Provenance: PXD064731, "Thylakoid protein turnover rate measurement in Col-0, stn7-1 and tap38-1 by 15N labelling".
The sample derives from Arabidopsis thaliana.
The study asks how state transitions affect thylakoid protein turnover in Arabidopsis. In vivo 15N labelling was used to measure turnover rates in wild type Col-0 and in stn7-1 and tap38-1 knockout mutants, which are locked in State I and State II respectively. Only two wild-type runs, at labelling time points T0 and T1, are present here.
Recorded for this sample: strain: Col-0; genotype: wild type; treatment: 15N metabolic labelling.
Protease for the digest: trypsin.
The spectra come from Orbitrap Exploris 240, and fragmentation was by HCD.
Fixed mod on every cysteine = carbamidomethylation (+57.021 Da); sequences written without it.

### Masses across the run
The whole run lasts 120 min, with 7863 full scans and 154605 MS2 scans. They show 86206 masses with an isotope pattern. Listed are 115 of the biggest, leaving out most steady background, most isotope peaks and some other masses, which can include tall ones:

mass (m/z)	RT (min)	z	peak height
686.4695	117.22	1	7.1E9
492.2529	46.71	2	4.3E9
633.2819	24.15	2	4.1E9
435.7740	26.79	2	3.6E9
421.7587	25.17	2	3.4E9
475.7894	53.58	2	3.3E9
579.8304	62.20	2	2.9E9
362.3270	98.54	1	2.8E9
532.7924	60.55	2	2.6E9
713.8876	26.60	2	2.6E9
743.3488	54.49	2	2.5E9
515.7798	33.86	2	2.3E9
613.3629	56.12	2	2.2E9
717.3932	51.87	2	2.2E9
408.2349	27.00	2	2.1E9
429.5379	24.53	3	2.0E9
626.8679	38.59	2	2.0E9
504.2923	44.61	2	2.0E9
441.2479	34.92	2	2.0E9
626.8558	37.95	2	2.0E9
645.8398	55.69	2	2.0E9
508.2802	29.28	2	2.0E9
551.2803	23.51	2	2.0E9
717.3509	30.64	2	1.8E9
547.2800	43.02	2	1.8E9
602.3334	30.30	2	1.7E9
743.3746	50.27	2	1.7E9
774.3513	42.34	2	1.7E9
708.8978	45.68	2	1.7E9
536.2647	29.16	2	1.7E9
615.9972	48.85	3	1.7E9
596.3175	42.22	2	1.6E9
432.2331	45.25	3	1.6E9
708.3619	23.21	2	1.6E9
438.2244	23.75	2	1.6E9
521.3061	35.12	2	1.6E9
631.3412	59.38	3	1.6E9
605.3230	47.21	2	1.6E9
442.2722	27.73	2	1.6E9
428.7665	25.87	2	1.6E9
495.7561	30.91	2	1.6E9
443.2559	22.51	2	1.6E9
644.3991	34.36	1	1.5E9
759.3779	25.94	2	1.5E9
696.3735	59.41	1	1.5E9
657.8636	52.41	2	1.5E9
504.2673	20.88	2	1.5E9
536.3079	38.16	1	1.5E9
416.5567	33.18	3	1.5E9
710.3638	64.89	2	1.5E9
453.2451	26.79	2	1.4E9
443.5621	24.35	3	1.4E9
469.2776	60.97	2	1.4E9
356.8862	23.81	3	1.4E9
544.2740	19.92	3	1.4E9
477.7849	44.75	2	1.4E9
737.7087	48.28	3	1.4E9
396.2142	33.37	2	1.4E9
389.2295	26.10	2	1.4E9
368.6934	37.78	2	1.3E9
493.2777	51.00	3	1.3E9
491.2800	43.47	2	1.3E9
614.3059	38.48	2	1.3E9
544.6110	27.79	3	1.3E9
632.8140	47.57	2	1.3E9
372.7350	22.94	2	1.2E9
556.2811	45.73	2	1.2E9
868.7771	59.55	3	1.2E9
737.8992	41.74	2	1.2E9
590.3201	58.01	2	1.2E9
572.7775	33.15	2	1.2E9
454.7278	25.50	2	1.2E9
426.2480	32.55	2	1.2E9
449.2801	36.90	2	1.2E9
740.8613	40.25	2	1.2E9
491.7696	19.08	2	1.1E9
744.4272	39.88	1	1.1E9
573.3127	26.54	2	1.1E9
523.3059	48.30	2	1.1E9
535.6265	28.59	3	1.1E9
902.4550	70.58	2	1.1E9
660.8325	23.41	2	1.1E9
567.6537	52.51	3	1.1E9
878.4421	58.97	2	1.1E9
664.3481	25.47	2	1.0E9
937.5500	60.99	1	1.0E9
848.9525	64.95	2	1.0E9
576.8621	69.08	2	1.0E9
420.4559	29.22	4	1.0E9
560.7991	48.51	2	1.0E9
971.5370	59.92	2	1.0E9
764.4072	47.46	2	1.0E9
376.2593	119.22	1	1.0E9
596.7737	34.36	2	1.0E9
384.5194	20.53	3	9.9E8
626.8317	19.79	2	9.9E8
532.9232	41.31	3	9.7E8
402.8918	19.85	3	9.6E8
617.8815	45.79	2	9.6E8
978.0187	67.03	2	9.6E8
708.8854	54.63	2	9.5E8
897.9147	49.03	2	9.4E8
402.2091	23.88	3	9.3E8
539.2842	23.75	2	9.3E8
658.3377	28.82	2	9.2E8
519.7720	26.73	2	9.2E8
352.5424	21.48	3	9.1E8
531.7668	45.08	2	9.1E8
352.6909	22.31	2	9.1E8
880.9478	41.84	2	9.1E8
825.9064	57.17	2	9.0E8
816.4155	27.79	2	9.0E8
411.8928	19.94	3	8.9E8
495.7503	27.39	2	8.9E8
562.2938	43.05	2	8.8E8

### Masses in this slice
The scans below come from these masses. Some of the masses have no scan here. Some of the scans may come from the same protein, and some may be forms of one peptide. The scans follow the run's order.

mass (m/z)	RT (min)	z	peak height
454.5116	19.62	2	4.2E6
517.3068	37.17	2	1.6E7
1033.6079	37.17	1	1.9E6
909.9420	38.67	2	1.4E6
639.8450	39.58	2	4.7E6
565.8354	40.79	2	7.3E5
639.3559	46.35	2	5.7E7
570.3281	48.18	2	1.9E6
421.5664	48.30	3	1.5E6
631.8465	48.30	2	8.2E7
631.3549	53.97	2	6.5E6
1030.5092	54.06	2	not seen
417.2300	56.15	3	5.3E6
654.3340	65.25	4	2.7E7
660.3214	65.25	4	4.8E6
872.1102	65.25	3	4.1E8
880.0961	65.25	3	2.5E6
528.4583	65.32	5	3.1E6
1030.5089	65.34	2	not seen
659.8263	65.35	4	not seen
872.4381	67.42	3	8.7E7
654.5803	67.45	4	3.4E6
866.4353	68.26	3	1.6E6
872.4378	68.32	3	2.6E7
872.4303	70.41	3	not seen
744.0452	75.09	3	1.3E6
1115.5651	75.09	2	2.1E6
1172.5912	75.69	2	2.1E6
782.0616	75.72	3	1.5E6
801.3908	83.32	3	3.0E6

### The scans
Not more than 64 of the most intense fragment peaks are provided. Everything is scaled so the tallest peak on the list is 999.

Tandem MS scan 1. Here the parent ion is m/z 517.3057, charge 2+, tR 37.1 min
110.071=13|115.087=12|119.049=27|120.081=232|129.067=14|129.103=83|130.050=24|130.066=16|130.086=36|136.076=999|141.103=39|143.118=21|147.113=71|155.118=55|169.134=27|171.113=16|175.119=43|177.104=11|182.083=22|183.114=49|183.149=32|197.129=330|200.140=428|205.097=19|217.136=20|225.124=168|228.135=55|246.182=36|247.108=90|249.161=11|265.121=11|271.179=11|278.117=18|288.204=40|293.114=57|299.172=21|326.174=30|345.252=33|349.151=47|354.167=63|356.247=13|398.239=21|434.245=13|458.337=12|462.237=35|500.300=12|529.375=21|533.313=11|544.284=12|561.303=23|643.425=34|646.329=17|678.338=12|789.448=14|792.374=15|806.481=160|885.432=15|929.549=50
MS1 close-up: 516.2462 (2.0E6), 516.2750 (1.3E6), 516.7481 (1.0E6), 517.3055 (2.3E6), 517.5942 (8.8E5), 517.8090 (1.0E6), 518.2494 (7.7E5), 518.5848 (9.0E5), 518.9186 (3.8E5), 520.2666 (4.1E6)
Peak assignments:
y1-H2O 129.103
y1-NH3 130.086
Imm-Y 136.076
y1 147.113
a2 200.140
b2 228.135
y2 246.182
int. YN 278.117
int. NAL 299.172
y3 345.252
int. YNA 349.151
int. NALV 398.239
y4 458.337
int. IYNA 462.237
y5 529.375
y7-NH3 789.448
y7 806.481
Peptide call: NIYNALVVK, probability 98%

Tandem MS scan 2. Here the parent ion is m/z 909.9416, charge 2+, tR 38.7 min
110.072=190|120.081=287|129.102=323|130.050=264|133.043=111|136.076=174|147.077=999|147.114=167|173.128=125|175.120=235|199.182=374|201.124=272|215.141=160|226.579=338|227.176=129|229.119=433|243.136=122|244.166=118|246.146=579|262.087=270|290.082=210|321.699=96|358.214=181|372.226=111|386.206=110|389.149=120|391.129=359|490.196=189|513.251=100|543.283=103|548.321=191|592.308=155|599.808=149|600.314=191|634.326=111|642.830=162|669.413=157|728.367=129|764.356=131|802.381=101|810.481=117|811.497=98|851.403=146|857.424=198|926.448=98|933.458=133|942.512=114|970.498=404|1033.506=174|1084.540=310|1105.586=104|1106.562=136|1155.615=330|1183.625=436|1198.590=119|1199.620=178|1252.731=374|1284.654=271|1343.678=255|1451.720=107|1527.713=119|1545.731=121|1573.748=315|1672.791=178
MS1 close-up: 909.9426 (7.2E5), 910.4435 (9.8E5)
Peak assignments:
y1-NH3 130.050
Imm-C(cam) 133.043
y1 147.077
y2-NH3 229.119
y2 246.146
int. CEV 389.149
int. TCE 391.129
int. VTCE 490.196
b5 543.283
b11^2 592.308
b6 600.314
b12-NH3^2 634.326
b12^2 642.830
b7 728.367
b8 857.424
b9 970.498
b10 1084.540
a11 1155.615
b11 1183.625
b12 1284.654
a14 1545.731
b14 1573.748
b15 1672.791
Peptide call: GRDTLGQEINVTCEVQ, probability 99%

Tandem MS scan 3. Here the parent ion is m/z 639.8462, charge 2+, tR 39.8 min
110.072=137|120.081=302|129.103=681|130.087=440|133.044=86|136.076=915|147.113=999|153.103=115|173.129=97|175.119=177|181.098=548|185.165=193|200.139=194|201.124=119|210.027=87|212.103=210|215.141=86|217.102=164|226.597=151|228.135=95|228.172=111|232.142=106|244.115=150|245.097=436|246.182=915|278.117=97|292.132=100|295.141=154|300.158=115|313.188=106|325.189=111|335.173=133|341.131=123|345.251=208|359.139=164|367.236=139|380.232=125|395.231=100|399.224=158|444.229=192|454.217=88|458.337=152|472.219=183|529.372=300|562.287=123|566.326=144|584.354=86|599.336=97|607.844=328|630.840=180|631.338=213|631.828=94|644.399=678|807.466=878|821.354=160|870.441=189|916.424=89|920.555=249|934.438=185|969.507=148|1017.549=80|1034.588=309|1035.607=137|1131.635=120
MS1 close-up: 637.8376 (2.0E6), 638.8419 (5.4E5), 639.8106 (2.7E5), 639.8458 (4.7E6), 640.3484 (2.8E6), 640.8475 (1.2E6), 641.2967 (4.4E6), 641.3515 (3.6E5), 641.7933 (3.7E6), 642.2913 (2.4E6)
Against scan 1, the neutral mass is about 245.08 Da heavier. The peaks in common include that scan's y1, y2, y3, y4 and y5.
Peak assignments:
y1-H2O 129.103
y1-NH3 130.087
Imm-Y 136.076
y1 147.113
b2-CH4SO 181.098
int. NI-CO 200.139
int. PN 212.103
a2 217.102
int. NI 228.135
y2-H2O 228.172
b2 245.097
y2 246.182
b3-CH4SO 295.141
int. N(+0.98)AL 300.158
int. PNI 325.189
b3-H2O 341.131
y3 345.251
b3 359.139
int. N(+0.98)ALV 399.224
a4 444.229
b4-H2O 454.217
y4 458.337
b4 472.219
y5 529.372
y10^2 566.326
p-CH4SO^2 607.844
p-H2O^2 630.840
p-NH3^2 631.338
y6 644.399
y7 807.466
b7 821.354
b8-CH4SO 870.441
b8-H2O 916.424
y8 920.555
b8 934.438
b9-CH4SO 969.507
y9 1034.588
y10 1131.635
Peptide call: M(+15.99)PNIYN(+0.98)ALVVK, probability 99%

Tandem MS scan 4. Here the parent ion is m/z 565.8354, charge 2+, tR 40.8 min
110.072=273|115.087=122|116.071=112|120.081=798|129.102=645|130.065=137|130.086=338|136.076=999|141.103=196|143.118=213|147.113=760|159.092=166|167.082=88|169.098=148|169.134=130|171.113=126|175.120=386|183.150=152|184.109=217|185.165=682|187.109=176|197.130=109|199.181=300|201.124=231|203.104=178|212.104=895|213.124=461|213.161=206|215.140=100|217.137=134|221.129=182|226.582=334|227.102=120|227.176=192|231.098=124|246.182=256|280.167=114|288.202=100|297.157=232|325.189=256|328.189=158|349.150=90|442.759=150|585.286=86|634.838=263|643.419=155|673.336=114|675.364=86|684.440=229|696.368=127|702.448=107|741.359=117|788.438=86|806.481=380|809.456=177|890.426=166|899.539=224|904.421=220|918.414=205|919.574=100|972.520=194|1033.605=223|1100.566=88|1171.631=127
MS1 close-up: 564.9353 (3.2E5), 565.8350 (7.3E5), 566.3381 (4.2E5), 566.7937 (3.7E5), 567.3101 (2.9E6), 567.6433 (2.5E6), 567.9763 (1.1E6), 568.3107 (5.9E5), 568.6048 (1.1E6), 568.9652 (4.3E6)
Against scan 1, the neutral mass is about 97.06 Da heavier. Recurring here: that scan's y1, y2 and y7. Moved by the same mass: scan 1's b2 to 325.189 (b3 here).
Peak assignments:
y1-H2O 129.102
y1-NH3 130.086
Imm-Y 136.076
y1 147.113
a2 184.109
b2 212.104
y2 246.182
b3 325.189
int. YNA 349.150
y6 643.419
b6 673.336
y7 806.481
y8 919.574
y9 1033.605
Peptide call: PNIYNALVVK, probability 99%

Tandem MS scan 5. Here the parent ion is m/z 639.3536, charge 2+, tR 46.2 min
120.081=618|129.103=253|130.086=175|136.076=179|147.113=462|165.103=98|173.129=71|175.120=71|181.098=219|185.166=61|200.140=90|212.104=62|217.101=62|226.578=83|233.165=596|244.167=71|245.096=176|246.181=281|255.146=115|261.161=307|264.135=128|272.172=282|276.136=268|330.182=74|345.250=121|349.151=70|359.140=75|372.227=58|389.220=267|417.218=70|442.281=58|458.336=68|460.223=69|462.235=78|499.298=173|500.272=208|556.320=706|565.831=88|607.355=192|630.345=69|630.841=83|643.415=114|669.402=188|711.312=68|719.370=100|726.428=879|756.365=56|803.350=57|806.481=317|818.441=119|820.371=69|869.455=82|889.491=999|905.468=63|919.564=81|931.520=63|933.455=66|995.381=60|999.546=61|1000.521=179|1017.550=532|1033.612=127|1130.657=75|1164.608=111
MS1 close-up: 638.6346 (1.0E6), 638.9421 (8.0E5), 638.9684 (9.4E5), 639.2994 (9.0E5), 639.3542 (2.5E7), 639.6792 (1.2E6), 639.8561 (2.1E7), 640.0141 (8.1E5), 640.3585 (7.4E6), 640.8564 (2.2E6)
Peak assignments: -
Peptide call: no peptide assigned

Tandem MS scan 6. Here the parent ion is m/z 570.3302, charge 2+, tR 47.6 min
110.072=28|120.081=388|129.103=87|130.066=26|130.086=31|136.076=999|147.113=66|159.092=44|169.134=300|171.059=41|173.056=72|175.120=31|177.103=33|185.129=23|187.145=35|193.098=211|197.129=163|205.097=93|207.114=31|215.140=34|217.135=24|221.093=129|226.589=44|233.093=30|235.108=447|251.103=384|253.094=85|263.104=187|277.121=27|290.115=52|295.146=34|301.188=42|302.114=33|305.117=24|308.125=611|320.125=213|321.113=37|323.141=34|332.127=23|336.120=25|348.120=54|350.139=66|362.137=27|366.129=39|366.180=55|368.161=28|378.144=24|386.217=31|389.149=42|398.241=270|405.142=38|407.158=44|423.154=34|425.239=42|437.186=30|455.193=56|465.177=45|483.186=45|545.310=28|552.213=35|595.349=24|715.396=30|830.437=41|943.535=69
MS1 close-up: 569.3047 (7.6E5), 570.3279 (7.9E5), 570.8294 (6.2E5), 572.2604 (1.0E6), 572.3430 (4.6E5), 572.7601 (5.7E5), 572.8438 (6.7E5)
Peak assignments:
Imm-F 120.081
y1-H2O 129.103
y1-NH3 130.086
y1 147.113
a2 169.134
b2 197.129
y3 301.188
y4 398.241
b4 425.239
y5 545.310
b6 595.349
y8 830.437
y9 943.535
Peptide call: PVLDVAFPPGK, probability 99%

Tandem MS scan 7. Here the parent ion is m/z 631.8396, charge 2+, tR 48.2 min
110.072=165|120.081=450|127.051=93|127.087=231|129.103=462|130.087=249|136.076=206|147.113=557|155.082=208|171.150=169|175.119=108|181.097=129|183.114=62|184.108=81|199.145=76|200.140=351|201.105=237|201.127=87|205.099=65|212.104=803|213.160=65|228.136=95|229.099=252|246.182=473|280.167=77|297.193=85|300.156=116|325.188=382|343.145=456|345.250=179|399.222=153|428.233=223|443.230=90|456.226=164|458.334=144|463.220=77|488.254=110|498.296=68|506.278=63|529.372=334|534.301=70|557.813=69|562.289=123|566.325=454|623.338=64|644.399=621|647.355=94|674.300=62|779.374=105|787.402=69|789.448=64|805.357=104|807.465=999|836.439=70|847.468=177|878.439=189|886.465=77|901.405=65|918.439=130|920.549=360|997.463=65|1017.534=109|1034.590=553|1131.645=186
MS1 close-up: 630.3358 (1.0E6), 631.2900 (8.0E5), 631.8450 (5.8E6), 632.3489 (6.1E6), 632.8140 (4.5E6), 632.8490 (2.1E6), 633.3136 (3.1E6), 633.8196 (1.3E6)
Against scan 3, this peptide measures about 16.01 Da lighter. The peaks in common include that scan's y4, y5, y6, y7, y8, y9, y10 and y10^2. Moved by the same mass: scan 3's b7 to 805.357, b8 to 918.439.
Peak assignments:
y1-H2O 129.103
y1-NH3 130.087
Imm-Y 136.076
y1 147.113
int. VV-CO 171.150
int. PN-CO 184.108
int. VV 199.145
int. NI-CO 200.140
a2 201.105
int. PN 212.104
int. LV 213.160
int. NI 228.136
b2 229.099
y2 246.182
int. N(+0.98)AL 300.156
int. PNI 325.188
b3 343.145
y3 345.250
int. N(+0.98)ALV 399.222
a4 428.233
b4 456.226
y4 458.334
int. IYN(+0.98)A 463.220
int. PNIY 488.254
y5 529.372
y10-NH3^2 557.813
y10^2 566.325
p-NH3^2 623.338
y6 644.399
b7 805.357
y7 807.465
b8 918.439
y8 920.549
y9 1034.590
y10 1131.645
Peptide call: MPNIYN(+0.98)ALVVK, probability 90%

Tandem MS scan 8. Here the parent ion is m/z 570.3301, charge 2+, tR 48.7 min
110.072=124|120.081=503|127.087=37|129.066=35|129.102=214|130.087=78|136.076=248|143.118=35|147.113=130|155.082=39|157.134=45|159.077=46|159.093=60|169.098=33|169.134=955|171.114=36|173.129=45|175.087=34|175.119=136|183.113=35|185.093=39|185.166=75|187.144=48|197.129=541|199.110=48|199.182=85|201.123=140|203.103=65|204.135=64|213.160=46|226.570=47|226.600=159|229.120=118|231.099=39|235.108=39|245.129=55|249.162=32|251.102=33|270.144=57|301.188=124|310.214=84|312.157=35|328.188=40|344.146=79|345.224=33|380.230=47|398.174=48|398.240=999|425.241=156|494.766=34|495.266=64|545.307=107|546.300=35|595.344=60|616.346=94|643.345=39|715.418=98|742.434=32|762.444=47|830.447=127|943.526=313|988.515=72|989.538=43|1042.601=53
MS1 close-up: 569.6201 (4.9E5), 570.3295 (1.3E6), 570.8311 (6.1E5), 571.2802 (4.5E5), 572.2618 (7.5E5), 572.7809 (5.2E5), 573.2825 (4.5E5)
The same precursor as scan 6. The peaks in common include scan 6's b4, b6, y1, y3, y4, y5, y8 and y9.
Peak assignments:
Imm-F 120.081
int. PG-CO 127.087
y1-H2O 129.102
y1-NH3 130.087
int. VA-CO 143.118
y1 147.113
int. PG 155.082
a2 169.134
int. VA 171.114
int. VL-CO 185.166
b2 197.129
int. LD-CO 201.123
y2 204.135
int. VL 213.160
int. LD 229.120
int. FP 245.129
y3 301.188
b3 310.214
int. VLD 328.188
y4-H2O 380.230
y4 398.240
b4 425.241
y5 545.307
b6 595.344
y6 616.346
y7 715.418
y8 830.447
y9 943.526
y10 1042.601
Peptide call: PVLDVAFPPGK, probability 99%

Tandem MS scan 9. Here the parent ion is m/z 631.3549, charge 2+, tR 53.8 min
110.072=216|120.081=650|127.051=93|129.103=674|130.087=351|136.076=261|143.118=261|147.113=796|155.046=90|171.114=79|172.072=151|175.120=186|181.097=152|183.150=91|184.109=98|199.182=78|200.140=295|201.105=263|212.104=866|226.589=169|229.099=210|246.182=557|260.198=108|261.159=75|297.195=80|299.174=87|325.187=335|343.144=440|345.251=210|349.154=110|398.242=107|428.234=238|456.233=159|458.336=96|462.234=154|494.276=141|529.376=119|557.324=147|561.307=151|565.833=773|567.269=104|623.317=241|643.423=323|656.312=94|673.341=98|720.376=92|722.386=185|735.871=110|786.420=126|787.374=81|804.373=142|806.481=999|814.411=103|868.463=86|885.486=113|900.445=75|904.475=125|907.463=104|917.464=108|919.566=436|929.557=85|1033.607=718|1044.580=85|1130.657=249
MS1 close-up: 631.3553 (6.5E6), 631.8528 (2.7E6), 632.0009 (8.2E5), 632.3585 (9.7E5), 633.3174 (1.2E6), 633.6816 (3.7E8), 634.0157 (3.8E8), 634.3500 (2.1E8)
Relative to scan 7, the neutral mass is about 0.97 Da lighter. The peaks in common include that scan's b2, b3, b4, y1, y2, y3, y4 and y5. Shifted by that mass: scan 7's b7 to 804.373, b8 to 917.464, y6 to 643.423, y7 to 806.481, y8 to 919.566.
Peak assignments:
y1-H2O 129.103
y1-NH3 130.087
Imm-Y 136.076
y1 147.113
int. PN-CO 184.109
a2 201.105
int. PN 212.104
b2 229.099
y2 246.182
int. NAL 299.174
int. PNI 325.187
b3 343.144
y3 345.251
int. YNA 349.154
int. NALV 398.242
a4 428.234
b4 456.233
y4 458.336
int. IYNA 462.234
y5 529.376
y10-NH3^2 557.324
y10^2 565.833
y6 643.423
b7 804.373
y7 806.481
b8 917.464
y8 919.566
y9 1033.607
y10 1130.657
Peptide call: MPNIYNALVVK, probability 99%

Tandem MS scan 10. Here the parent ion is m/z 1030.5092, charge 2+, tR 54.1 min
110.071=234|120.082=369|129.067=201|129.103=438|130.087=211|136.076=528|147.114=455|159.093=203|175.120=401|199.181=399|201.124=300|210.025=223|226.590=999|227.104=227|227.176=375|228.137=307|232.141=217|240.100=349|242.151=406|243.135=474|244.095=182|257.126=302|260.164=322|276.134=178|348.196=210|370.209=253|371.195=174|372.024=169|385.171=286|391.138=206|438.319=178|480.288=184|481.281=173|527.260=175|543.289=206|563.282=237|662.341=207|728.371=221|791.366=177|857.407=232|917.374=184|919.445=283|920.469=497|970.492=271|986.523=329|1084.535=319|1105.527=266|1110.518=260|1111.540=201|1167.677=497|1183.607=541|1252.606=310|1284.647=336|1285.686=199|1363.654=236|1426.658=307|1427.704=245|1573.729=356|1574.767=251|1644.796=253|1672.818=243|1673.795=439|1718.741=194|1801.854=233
Relative to scan 2, this peptide measures about 241.14 Da heavier. Recurring here: scan 2's b7, b8, b9, b10, b11, b12, b14 and b15.
Peak assignments:
y2-H2O 242.151
y2-NH3 243.135
y2 260.164
y3-H2O 370.209
y3-NH3 371.195
b5 543.289
b7 728.371
b8 857.407
b9 970.492
b10 1084.535
b11 1183.607
b12 1284.647
b13-H2O 1426.658
b14 1573.729
a15 1644.796
b15 1672.818
Peptide call: GRDTLGQEINVTCEVQQL, probability 99%

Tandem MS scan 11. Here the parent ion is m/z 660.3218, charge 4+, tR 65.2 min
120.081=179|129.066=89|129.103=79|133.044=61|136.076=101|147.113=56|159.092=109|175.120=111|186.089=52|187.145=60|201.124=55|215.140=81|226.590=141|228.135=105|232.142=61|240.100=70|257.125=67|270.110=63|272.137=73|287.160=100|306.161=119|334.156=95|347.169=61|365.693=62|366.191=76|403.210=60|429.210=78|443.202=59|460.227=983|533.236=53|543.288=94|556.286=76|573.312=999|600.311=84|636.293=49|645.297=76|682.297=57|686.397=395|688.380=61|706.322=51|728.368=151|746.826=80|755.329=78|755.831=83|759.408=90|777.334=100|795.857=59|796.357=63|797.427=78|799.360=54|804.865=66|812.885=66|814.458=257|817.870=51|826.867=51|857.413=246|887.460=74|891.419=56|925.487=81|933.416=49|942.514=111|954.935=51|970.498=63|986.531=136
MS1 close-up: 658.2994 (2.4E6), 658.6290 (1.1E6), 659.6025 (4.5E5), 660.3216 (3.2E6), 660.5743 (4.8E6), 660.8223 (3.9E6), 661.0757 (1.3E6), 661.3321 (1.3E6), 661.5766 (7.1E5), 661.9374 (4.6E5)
Compared with scan 10, this peptide measures about 578.25 Da heavier. Shared peaks include that scan's b5, b7, b8 and b9.
Peak assignments:
Imm-C(cam) 133.044
y1 175.120
int. GQ 186.089
int. TL-CO 187.145
int. VT 201.124
int. TL 215.140
int. IN 228.135
int. QQ 257.125
y2-NH3 272.137
y5^2 287.160
y3 403.210
b8^2 429.210
y4-NH3 443.202
y4 460.227
b5 543.288
y5-NH3 556.286
y5 573.312
b6 600.311
y6 686.397
b7 728.368
y7-NH3 797.427
y7 814.458
b8 857.413
y8-NH3 925.487
y8 942.514
b9 970.498
Peptide call: GRDTLGQEINVTCEVQQLLGNNR with an aluminium ion in place of three protons (+23.958 Da) (unlocalised), probability 90%

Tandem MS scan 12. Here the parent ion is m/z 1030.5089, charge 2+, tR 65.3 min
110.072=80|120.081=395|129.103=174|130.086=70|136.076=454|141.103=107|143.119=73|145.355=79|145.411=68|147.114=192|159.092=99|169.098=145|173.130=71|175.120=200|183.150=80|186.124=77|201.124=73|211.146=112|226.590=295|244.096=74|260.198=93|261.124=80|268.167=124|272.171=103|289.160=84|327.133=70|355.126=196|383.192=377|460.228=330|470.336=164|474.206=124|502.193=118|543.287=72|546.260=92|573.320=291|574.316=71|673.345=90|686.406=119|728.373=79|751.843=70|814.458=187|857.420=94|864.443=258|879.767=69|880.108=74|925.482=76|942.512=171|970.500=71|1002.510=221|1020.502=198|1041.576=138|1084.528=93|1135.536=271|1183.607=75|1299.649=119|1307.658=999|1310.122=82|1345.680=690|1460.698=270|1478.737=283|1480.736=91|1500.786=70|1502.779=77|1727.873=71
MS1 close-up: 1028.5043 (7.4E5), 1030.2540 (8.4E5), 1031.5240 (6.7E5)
Same precursor as scan 10, but 11 min later. Shared peaks include scan 10's b5, b7, b8, b9, b10 and b11.
Peak assignments:
b5 543.287
b7 728.373
b8 857.420
b9 970.500
b10 1084.528
b11 1183.607
y12 1460.698
Peptide call: GRDTLGQEINVTCEVQQL, probability 70%

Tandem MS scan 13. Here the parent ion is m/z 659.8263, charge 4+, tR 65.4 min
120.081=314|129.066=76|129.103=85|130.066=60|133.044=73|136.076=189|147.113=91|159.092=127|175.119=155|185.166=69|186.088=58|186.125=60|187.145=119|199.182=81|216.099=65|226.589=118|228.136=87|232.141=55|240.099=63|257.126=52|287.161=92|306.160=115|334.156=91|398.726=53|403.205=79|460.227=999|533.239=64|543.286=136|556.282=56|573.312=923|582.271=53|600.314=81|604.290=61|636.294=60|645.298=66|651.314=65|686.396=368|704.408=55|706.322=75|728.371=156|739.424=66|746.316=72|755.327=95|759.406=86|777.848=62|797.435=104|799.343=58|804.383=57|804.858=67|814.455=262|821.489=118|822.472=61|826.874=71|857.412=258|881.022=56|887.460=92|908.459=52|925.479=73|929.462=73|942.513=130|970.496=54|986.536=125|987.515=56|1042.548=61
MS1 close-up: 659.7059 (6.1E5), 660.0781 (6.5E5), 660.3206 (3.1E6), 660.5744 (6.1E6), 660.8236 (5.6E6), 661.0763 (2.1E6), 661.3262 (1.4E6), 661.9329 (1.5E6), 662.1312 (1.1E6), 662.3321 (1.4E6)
Relative to scan 11, the neutral mass is about 1.98 Da lighter. Recurring here: scan 11's y1, y3, y4, y5, y5^2, y6, y7 and y8.
Peak assignments:
Imm-C(cam) 133.044
y1 175.119
int. GQ 186.088
int. IN 228.136
int. QQ 257.126
y5^2 287.161
y3 403.205
y4 460.227
b5 543.286
y5-NH3 556.282
y5 573.312
b6 600.314
y6 686.396
b7 728.371
y7-NH3 797.435
y7 814.455
b8 857.412
y8-NH3 925.479
y8 942.513
b9 970.496
Peptide call: GRDTLGQEINVTCEVQQLLGNNR with a sodium ion in place of a proton (+21.982 Da); the site is not settled, probability 90%

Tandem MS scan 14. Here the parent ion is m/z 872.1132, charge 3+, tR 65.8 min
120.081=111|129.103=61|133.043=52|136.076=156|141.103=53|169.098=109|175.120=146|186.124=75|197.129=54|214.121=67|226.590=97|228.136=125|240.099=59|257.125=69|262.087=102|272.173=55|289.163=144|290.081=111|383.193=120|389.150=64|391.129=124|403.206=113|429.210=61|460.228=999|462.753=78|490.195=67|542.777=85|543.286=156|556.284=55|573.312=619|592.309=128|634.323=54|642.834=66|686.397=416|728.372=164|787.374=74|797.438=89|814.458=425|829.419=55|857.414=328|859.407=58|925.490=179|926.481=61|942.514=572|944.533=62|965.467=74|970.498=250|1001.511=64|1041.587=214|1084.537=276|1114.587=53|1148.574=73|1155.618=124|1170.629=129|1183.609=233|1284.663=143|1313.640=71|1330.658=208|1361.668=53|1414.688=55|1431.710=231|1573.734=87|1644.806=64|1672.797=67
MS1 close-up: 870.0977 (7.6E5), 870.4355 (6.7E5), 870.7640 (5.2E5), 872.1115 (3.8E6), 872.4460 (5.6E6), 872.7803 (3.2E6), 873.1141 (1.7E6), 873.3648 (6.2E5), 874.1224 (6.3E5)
Against scan 13, the neutral mass is about 21.96 Da lighter. The peaks in common include scan 13's b9, y1, y3, y4, y5, y6, y7 and y8.
Peak assignments:
Imm-C(cam) 133.043
y1 175.120
int. NV-CO 186.124
int. NV 214.121
int. IN 228.136
int. QQ 257.125
int. TC 262.087
y2 289.163
int. CE 290.081
int. CEV 389.150
int. TCE 391.129
y3 403.206
b8^2 429.210
y4 460.228
int. VTCE 490.195
b10^2 542.777
b5 543.286
y5-NH3 556.284
y5 573.312
b11^2 592.309
b12-NH3^2 634.323
b12^2 642.834
y6 686.397
b7 728.372
b14^2 787.374
y7 814.458
a8 829.419
b8 857.414
y8-NH3 925.490
y8 942.514
b9 970.498
y9 1041.587
b10 1084.537
a11 1155.618
y10 1170.629
b11 1183.609
b12 1284.663
y11-NH3 1313.640
y11 1330.658
y12-NH3 1414.688
y12 1431.710
b14 1573.734
y14 1644.806
b15 1672.797
Peptide call: GRDTLGQEINVTCEVQQLLGNNR, probability 99%

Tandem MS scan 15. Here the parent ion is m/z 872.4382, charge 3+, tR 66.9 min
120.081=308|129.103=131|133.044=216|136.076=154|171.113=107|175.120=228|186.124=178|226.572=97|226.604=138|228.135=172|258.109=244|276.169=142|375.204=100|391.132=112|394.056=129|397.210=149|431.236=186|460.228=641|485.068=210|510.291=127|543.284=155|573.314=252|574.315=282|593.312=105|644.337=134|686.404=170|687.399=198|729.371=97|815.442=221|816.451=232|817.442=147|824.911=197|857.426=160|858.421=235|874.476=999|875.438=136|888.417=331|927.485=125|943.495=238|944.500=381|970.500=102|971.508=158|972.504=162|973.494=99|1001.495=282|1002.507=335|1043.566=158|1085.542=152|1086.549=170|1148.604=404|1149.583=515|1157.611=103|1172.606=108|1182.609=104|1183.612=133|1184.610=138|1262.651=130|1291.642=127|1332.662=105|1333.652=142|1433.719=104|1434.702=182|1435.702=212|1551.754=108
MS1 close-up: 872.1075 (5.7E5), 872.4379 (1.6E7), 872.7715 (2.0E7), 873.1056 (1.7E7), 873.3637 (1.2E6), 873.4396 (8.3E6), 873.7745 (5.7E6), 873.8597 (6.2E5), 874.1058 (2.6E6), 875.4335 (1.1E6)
Against scan 14, this peptide measures about 0.97 Da heavier. Shared peaks include that scan's b9, b11, y1, y4, y5 and y6. Moved by the same mass: scan 14's y7 to 815.442, y8 to 943.495.
Peak assignments:
Imm-C(cam) 133.044
y1 175.120
y4 460.228
y5 573.314
y6 686.404
y7 815.442
y7 M+1 816.451
y8 943.495
b9 970.500
b11 1183.612
b11 M+1 1184.610
Peptide call: GRDTLGQEINVTCEVQQ(+0.98)LLGNNR, probability 85%

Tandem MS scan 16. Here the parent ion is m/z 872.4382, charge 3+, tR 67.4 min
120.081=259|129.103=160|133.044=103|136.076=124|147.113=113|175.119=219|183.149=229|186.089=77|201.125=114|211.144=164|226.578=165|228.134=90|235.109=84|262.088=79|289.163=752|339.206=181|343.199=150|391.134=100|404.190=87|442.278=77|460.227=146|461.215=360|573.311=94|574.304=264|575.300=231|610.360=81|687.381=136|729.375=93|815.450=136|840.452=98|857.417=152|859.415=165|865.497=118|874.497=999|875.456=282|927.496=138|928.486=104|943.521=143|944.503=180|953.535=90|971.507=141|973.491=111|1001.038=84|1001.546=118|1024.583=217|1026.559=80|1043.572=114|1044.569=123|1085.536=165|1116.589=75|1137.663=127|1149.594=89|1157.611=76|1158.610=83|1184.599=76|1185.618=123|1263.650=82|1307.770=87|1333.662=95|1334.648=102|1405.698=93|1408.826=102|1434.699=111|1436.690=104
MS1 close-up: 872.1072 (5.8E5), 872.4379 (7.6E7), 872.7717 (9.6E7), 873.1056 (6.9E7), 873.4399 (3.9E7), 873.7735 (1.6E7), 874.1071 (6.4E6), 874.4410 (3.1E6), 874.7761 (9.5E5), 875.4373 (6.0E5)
Peak assignments:
Imm-C(cam) 133.044
y1 175.119
y2 289.163
int. TCE 391.134
y3 404.190
y4 461.215
y5 574.304
y6 687.381
y7 815.450
b8 857.417
Peptide call: GRDTLGQEINVTCEVQQLLGN(+0.98)NR, probability 35%

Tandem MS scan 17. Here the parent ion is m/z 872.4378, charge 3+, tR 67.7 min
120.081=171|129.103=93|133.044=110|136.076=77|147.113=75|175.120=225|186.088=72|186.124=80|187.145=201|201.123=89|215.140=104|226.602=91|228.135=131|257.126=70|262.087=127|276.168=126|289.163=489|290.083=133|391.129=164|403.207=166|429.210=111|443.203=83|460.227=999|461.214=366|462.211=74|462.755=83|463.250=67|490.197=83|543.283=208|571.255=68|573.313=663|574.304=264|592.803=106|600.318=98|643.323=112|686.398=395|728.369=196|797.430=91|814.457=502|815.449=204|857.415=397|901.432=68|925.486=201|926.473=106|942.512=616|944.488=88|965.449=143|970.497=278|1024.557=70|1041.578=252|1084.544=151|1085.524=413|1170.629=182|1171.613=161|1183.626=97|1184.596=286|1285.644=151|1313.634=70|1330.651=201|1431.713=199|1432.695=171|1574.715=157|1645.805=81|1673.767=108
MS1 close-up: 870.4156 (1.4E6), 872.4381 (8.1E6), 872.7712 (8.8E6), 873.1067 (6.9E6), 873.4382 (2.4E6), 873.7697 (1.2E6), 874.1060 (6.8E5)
The same precursor as scan 15. A modification may sit on another residue here, which would move the fragments between the two sites. Shared peaks include scan 15's b9, y1, y4, y5 and y6.
Peak assignments:
Imm-C(cam) 133.044
y1 175.120
int. GQ 186.088
int. TL-CO 187.145
int. VT 201.123
int. TL 215.140
int. VQ 228.135
int. QQ 257.126
int. TC 262.087
y2 289.163
int. CE 290.083
int. TCE 391.129
y3 403.207
b8^2 429.210
y4-NH3 443.203
y4 460.227
y8-NH3^2 463.250
int. VTCE 490.197
b5 543.283
y5 573.313
b11^2 592.803
b6 600.318
b12^2 643.323
y6 686.398
b7 728.369
y7-NH3 797.430
y7 814.457
b8 857.415
b16^2 901.432
y8-NH3 925.486
y8 942.512
b17^2 965.449
b9 970.497
y9-NH3 1024.557
y9 1041.578
y19-H2O^2 1084.544
b10 1085.524
y10 1170.629
b11 1184.596
b12 1285.644
y11-NH3 1313.634
y11 1330.651
y12 1431.713
b14 1574.715
y14 1645.805
b15 1673.767
Peptide call: GRDTLGQEIN(+0.98)VTCEVQQLLGNNR, probability 98%

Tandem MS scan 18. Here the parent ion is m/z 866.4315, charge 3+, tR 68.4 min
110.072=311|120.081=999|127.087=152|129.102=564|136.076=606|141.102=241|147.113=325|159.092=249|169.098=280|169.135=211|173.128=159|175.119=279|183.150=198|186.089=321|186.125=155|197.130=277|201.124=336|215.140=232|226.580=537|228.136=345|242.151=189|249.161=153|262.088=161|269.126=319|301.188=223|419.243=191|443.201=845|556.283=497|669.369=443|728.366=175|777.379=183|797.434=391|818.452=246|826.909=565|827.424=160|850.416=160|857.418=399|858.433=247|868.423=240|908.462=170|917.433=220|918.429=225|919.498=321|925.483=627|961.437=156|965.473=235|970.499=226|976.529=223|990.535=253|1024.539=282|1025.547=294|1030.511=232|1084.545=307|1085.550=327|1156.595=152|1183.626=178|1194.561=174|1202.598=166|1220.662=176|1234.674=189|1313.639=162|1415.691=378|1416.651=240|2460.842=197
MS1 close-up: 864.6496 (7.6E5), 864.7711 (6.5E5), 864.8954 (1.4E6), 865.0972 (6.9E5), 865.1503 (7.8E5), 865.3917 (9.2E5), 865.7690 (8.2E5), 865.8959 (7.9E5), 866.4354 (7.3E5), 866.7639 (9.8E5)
Peak assignments:
y1 175.119
y4 443.201
y5 556.283
y6 669.369
b7 728.366
y7 797.434
b8 857.418
y8-NH3 908.462
y8 925.483
b9 970.499
y9 1024.539
y9 M+1 1025.547
b10 1084.545
b10 M+1 1085.550
b11 1183.626
y11 1313.639
Peptide call: GRDTLGQEINVTCEVQQLLGN(-17.03)NR, probability 35%; alternatively GRDTLGQEINVTCEVQQLLGNN(-17.03)R, probability 35%
These differ only in where the modification sits.

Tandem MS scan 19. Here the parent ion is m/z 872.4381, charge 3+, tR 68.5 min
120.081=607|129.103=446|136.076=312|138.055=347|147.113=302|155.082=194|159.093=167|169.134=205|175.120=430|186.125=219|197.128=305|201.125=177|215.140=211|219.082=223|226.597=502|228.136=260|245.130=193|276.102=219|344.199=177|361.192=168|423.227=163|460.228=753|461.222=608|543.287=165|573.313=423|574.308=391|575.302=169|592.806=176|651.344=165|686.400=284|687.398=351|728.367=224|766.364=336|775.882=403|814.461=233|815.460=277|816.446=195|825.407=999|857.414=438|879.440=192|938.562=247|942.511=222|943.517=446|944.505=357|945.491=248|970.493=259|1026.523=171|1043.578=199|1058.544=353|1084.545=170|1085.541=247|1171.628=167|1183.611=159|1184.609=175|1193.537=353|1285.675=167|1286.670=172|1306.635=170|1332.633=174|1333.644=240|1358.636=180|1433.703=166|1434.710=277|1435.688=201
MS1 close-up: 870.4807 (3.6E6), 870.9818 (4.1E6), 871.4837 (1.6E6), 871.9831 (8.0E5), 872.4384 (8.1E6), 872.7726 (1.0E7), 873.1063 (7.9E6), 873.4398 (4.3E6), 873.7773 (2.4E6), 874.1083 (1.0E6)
Peak assignments:
y1 175.120
y4 460.228
b5 543.287
y5 573.313
y6 686.400
y6 M+1 687.398
b7 728.367
y7 814.461
y7 M+1 815.460
b8 857.414
y15^2 879.440
y8 942.511
y8 M+1 943.517
b9 970.493
b10 1084.545
b10 M+1 1085.541
b11 1183.611
b11 M+1 1184.609
Peptide call: GRDTLGQEINVTCEVQQLLGNNR with an M+1 precursor, probability 75%; alternatively GRDTLGQEINVTCEVQ(+0.98)QLLGNNR, probability 5%; alternatively GRDTLGQEIN(+0.98)VTCEVQQLLGNNR, probability 5%

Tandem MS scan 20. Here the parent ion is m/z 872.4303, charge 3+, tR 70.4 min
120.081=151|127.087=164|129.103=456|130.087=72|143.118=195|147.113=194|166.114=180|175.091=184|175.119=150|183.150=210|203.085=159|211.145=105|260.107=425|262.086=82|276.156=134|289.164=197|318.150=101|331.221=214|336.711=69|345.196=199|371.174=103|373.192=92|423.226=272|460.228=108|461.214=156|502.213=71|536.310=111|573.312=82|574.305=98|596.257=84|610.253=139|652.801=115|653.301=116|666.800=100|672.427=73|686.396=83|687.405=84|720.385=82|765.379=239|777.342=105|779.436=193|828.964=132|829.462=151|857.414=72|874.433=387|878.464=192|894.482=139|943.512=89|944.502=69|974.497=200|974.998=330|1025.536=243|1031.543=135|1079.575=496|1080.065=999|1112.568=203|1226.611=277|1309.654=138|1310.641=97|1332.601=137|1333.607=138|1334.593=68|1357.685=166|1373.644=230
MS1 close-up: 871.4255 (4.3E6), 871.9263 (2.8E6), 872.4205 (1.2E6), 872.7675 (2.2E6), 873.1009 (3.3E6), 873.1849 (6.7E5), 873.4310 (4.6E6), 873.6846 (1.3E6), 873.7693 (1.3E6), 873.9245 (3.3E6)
Peak assignments:
y1 175.119
y2 289.164
y4 460.228
y5 573.312
y6 686.396
b8 857.414
y9-NH3 1025.536
Peptide call: GRDTLGQEINVTCEVQQ(+0.98)LLGNNR, probability 20%; alternatively GRDTLGQEINVTCEVQ(+0.98)QLLGNNR, probability 15%
These differ only in where the modification sits.

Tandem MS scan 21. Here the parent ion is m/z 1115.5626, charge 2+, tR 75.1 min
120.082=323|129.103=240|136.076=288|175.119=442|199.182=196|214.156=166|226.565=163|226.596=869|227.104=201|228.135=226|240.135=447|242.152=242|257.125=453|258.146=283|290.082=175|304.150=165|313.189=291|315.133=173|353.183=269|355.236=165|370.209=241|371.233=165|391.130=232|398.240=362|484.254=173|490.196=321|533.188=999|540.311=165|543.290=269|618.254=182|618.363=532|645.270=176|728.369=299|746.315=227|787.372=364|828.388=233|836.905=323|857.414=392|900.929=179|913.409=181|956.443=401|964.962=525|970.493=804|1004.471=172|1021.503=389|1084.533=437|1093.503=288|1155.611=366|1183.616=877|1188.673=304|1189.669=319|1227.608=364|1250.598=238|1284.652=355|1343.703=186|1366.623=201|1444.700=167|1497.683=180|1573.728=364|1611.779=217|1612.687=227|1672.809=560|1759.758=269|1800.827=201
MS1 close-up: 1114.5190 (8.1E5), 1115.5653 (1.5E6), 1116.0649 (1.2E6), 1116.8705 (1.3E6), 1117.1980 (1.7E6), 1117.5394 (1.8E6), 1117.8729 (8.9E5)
Compared with scan 10, the neutral mass is about 170.11 Da heavier. Shared peaks include that scan's b7, b8, b9, b10, b11, b12, b14 and b15.
Peak assignments:
int. GQE 315.133
int. QLL 355.236
int. QQL 370.209
int. TCE 391.130
int. VTCE 490.196
b5 543.290
b7 728.369
b14^2 787.372
b15-NH3^2 828.388
b15^2 836.905
b8 857.414
b16^2 900.929
b17-NH3^2 956.443
b17^2 964.962
b9 970.493
b18^2 1021.503
b10 1084.533
a11 1155.611
b11 1183.616
b12 1284.652
b13 1444.700
b14 1573.728
b15 1672.809
b16 1800.827
Peptide call: GRDTLGQEINVTCEVQQLLG, probability 99%

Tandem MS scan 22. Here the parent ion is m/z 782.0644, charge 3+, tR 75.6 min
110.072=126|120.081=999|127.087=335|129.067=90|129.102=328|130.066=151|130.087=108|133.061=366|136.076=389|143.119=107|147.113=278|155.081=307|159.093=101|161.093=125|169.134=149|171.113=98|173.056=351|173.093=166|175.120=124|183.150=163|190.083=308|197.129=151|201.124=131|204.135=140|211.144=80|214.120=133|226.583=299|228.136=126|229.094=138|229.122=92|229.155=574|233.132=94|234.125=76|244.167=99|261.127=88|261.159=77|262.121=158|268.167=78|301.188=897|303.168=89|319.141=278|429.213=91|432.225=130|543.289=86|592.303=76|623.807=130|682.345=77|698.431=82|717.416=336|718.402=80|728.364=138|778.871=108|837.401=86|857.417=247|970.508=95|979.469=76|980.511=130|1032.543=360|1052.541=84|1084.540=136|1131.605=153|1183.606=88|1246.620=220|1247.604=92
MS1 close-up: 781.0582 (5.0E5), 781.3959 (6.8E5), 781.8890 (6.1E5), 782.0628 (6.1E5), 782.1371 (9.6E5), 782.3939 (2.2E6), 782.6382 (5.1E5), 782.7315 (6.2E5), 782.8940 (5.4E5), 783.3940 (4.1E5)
Compared with scan 21, this peptide measures about 114.06 Da heavier. Recurring here: that scan's b5, b7, b8, b9, b10 and b11.
Peak assignments:
y1 133.061
y2-NH3 173.056
y2 190.083
y3 303.168
b8^2 429.213
b5 543.289
b11^2 592.303
b7 728.364
b8 857.417
b9 970.508
b10 1084.540
b11 1183.606
Peptide call: GRDTLGQEINVTCEVQQLLGN, probability 90%

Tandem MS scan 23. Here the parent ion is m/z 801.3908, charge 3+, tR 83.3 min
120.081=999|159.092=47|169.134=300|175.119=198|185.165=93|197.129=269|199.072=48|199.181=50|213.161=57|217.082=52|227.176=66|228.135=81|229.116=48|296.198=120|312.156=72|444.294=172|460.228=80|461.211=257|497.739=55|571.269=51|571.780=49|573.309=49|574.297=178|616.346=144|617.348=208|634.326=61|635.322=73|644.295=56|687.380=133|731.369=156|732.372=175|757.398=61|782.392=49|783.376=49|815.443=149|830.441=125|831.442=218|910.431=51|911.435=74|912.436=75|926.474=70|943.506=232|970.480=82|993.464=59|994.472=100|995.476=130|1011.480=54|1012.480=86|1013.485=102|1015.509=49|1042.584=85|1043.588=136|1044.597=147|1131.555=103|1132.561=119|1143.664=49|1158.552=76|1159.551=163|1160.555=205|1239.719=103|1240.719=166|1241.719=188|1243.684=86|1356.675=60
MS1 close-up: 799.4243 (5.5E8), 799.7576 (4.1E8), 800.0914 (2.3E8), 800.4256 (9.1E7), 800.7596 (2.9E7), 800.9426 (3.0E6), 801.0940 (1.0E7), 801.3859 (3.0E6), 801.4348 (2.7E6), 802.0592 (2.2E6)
Compared with scan 15, this peptide measures about 213.14 Da lighter. The peaks in common include that scan's y1, y7 and y8. Shifted by that mass: scan 15's b11 to 970.480 (b9 here).
Peak assignments:
y1 175.119
b2-H2O 199.072
b2 217.082
b3-H2O 312.156
y4 461.211
y5 574.297
b6 644.295
y6 687.380
y7 815.443
y8-NH3 926.474
y8 943.506
b9 970.480
y9 1042.584
Peptide call: DTLGQEINVTCEVQQLLGNN(+0.98)R, probability 80%; alternatively DTLGQEINVTCEVQQLLGN(+0.98)NR, probability 15%
These differ only in where the modification sits.

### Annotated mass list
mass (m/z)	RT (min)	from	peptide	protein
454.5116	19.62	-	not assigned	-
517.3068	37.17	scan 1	NIYNALVVK	atpB
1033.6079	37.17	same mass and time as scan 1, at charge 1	NIYNALVVK	atpB
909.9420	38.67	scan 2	GRDTLGQEINVTCEVQ	atpB
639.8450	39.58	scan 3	M(+15.99)PNIYN(+0.98)ALVVK	atpB
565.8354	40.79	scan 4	PNIYNALVVK	atpB
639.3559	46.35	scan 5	not assigned	-
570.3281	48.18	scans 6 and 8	PVLDVAFPPGK	atpB
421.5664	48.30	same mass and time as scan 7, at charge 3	MPNIYN(+0.98)ALVVK	atpB
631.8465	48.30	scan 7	MPNIYN(+0.98)ALVVK	atpB
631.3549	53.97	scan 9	MPNIYNALVVK	atpB
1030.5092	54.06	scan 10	GRDTLGQEINVTCEVQQL	atpB
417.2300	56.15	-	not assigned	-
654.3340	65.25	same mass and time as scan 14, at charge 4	GRDTLGQEINVTCEVQQLLGNNR	atpB
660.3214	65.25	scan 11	GRDTLGQEINVTCEVQQLLGNNR plus an aluminium ion in place of three protons (+23.958 Da), site not determined	atpB
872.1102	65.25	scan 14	GRDTLGQEINVTCEVQQLLGNNR	atpB
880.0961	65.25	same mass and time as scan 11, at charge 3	GRDTLGQEINVTCEVQQLLGNNR, carrying an aluminium ion in place of three protons (+23.958 Da) at an undetermined site	atpB
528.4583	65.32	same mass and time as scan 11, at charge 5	GRDTLGQEINVTCEVQQLLGNNR and an aluminium ion in place of three protons (+23.958 Da), position not fixed by the fragments	atpB
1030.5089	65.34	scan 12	GRDTLGQEINVTCEVQQL (uncertain)	atpB, if the peptide is right
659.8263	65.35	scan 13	GRDTLGQEINVTCEVQQLLGNNR with a sodium ion in place of a proton (+21.982 Da) (unlocalised)	atpB
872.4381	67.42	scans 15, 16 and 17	GRDTLGQEIN(+0.98)VTCEVQQLLGNNR	atpB
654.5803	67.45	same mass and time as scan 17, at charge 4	GRDTLGQEIN(+0.98)VTCEVQQLLGNNR	atpB
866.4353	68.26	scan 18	GRDTLGQEINVTCEVQQLLGN(-17.03)NR (only a guess)	atpB, if the peptide is right
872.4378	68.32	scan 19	GRDTLGQEINVTCEVQQLLGNNR with an M+1 precursor (modification uncertain)	atpB
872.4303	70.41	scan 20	GRDTLGQEINVTCEVQQ(+0.98)LLGNNR (only a guess)	atpB, if the peptide is right
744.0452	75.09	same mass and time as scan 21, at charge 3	GRDTLGQEINVTCEVQQLLG	atpB
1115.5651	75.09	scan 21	GRDTLGQEINVTCEVQQLLG	atpB
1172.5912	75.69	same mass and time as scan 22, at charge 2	GRDTLGQEINVTCEVQQLLGN	atpB
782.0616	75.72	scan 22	GRDTLGQEINVTCEVQQLLGN	atpB
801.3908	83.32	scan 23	DTLGQEINVTCEVQQLLGNN(+0.98)R (site uncertain)	atpB

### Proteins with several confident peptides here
- Scans 1, 2, 3, 4, 6, 7, 8, 9, 10, 11, 13, 14, 15, 17, 19, 21, 22 and 23: 10 peptides of ATP synthase subunit beta, chloroplastic (atpB, P19366). These scans cover residues 29-73 of its 498 residues. Scans 12, 16, 18 and 20 may belong here too.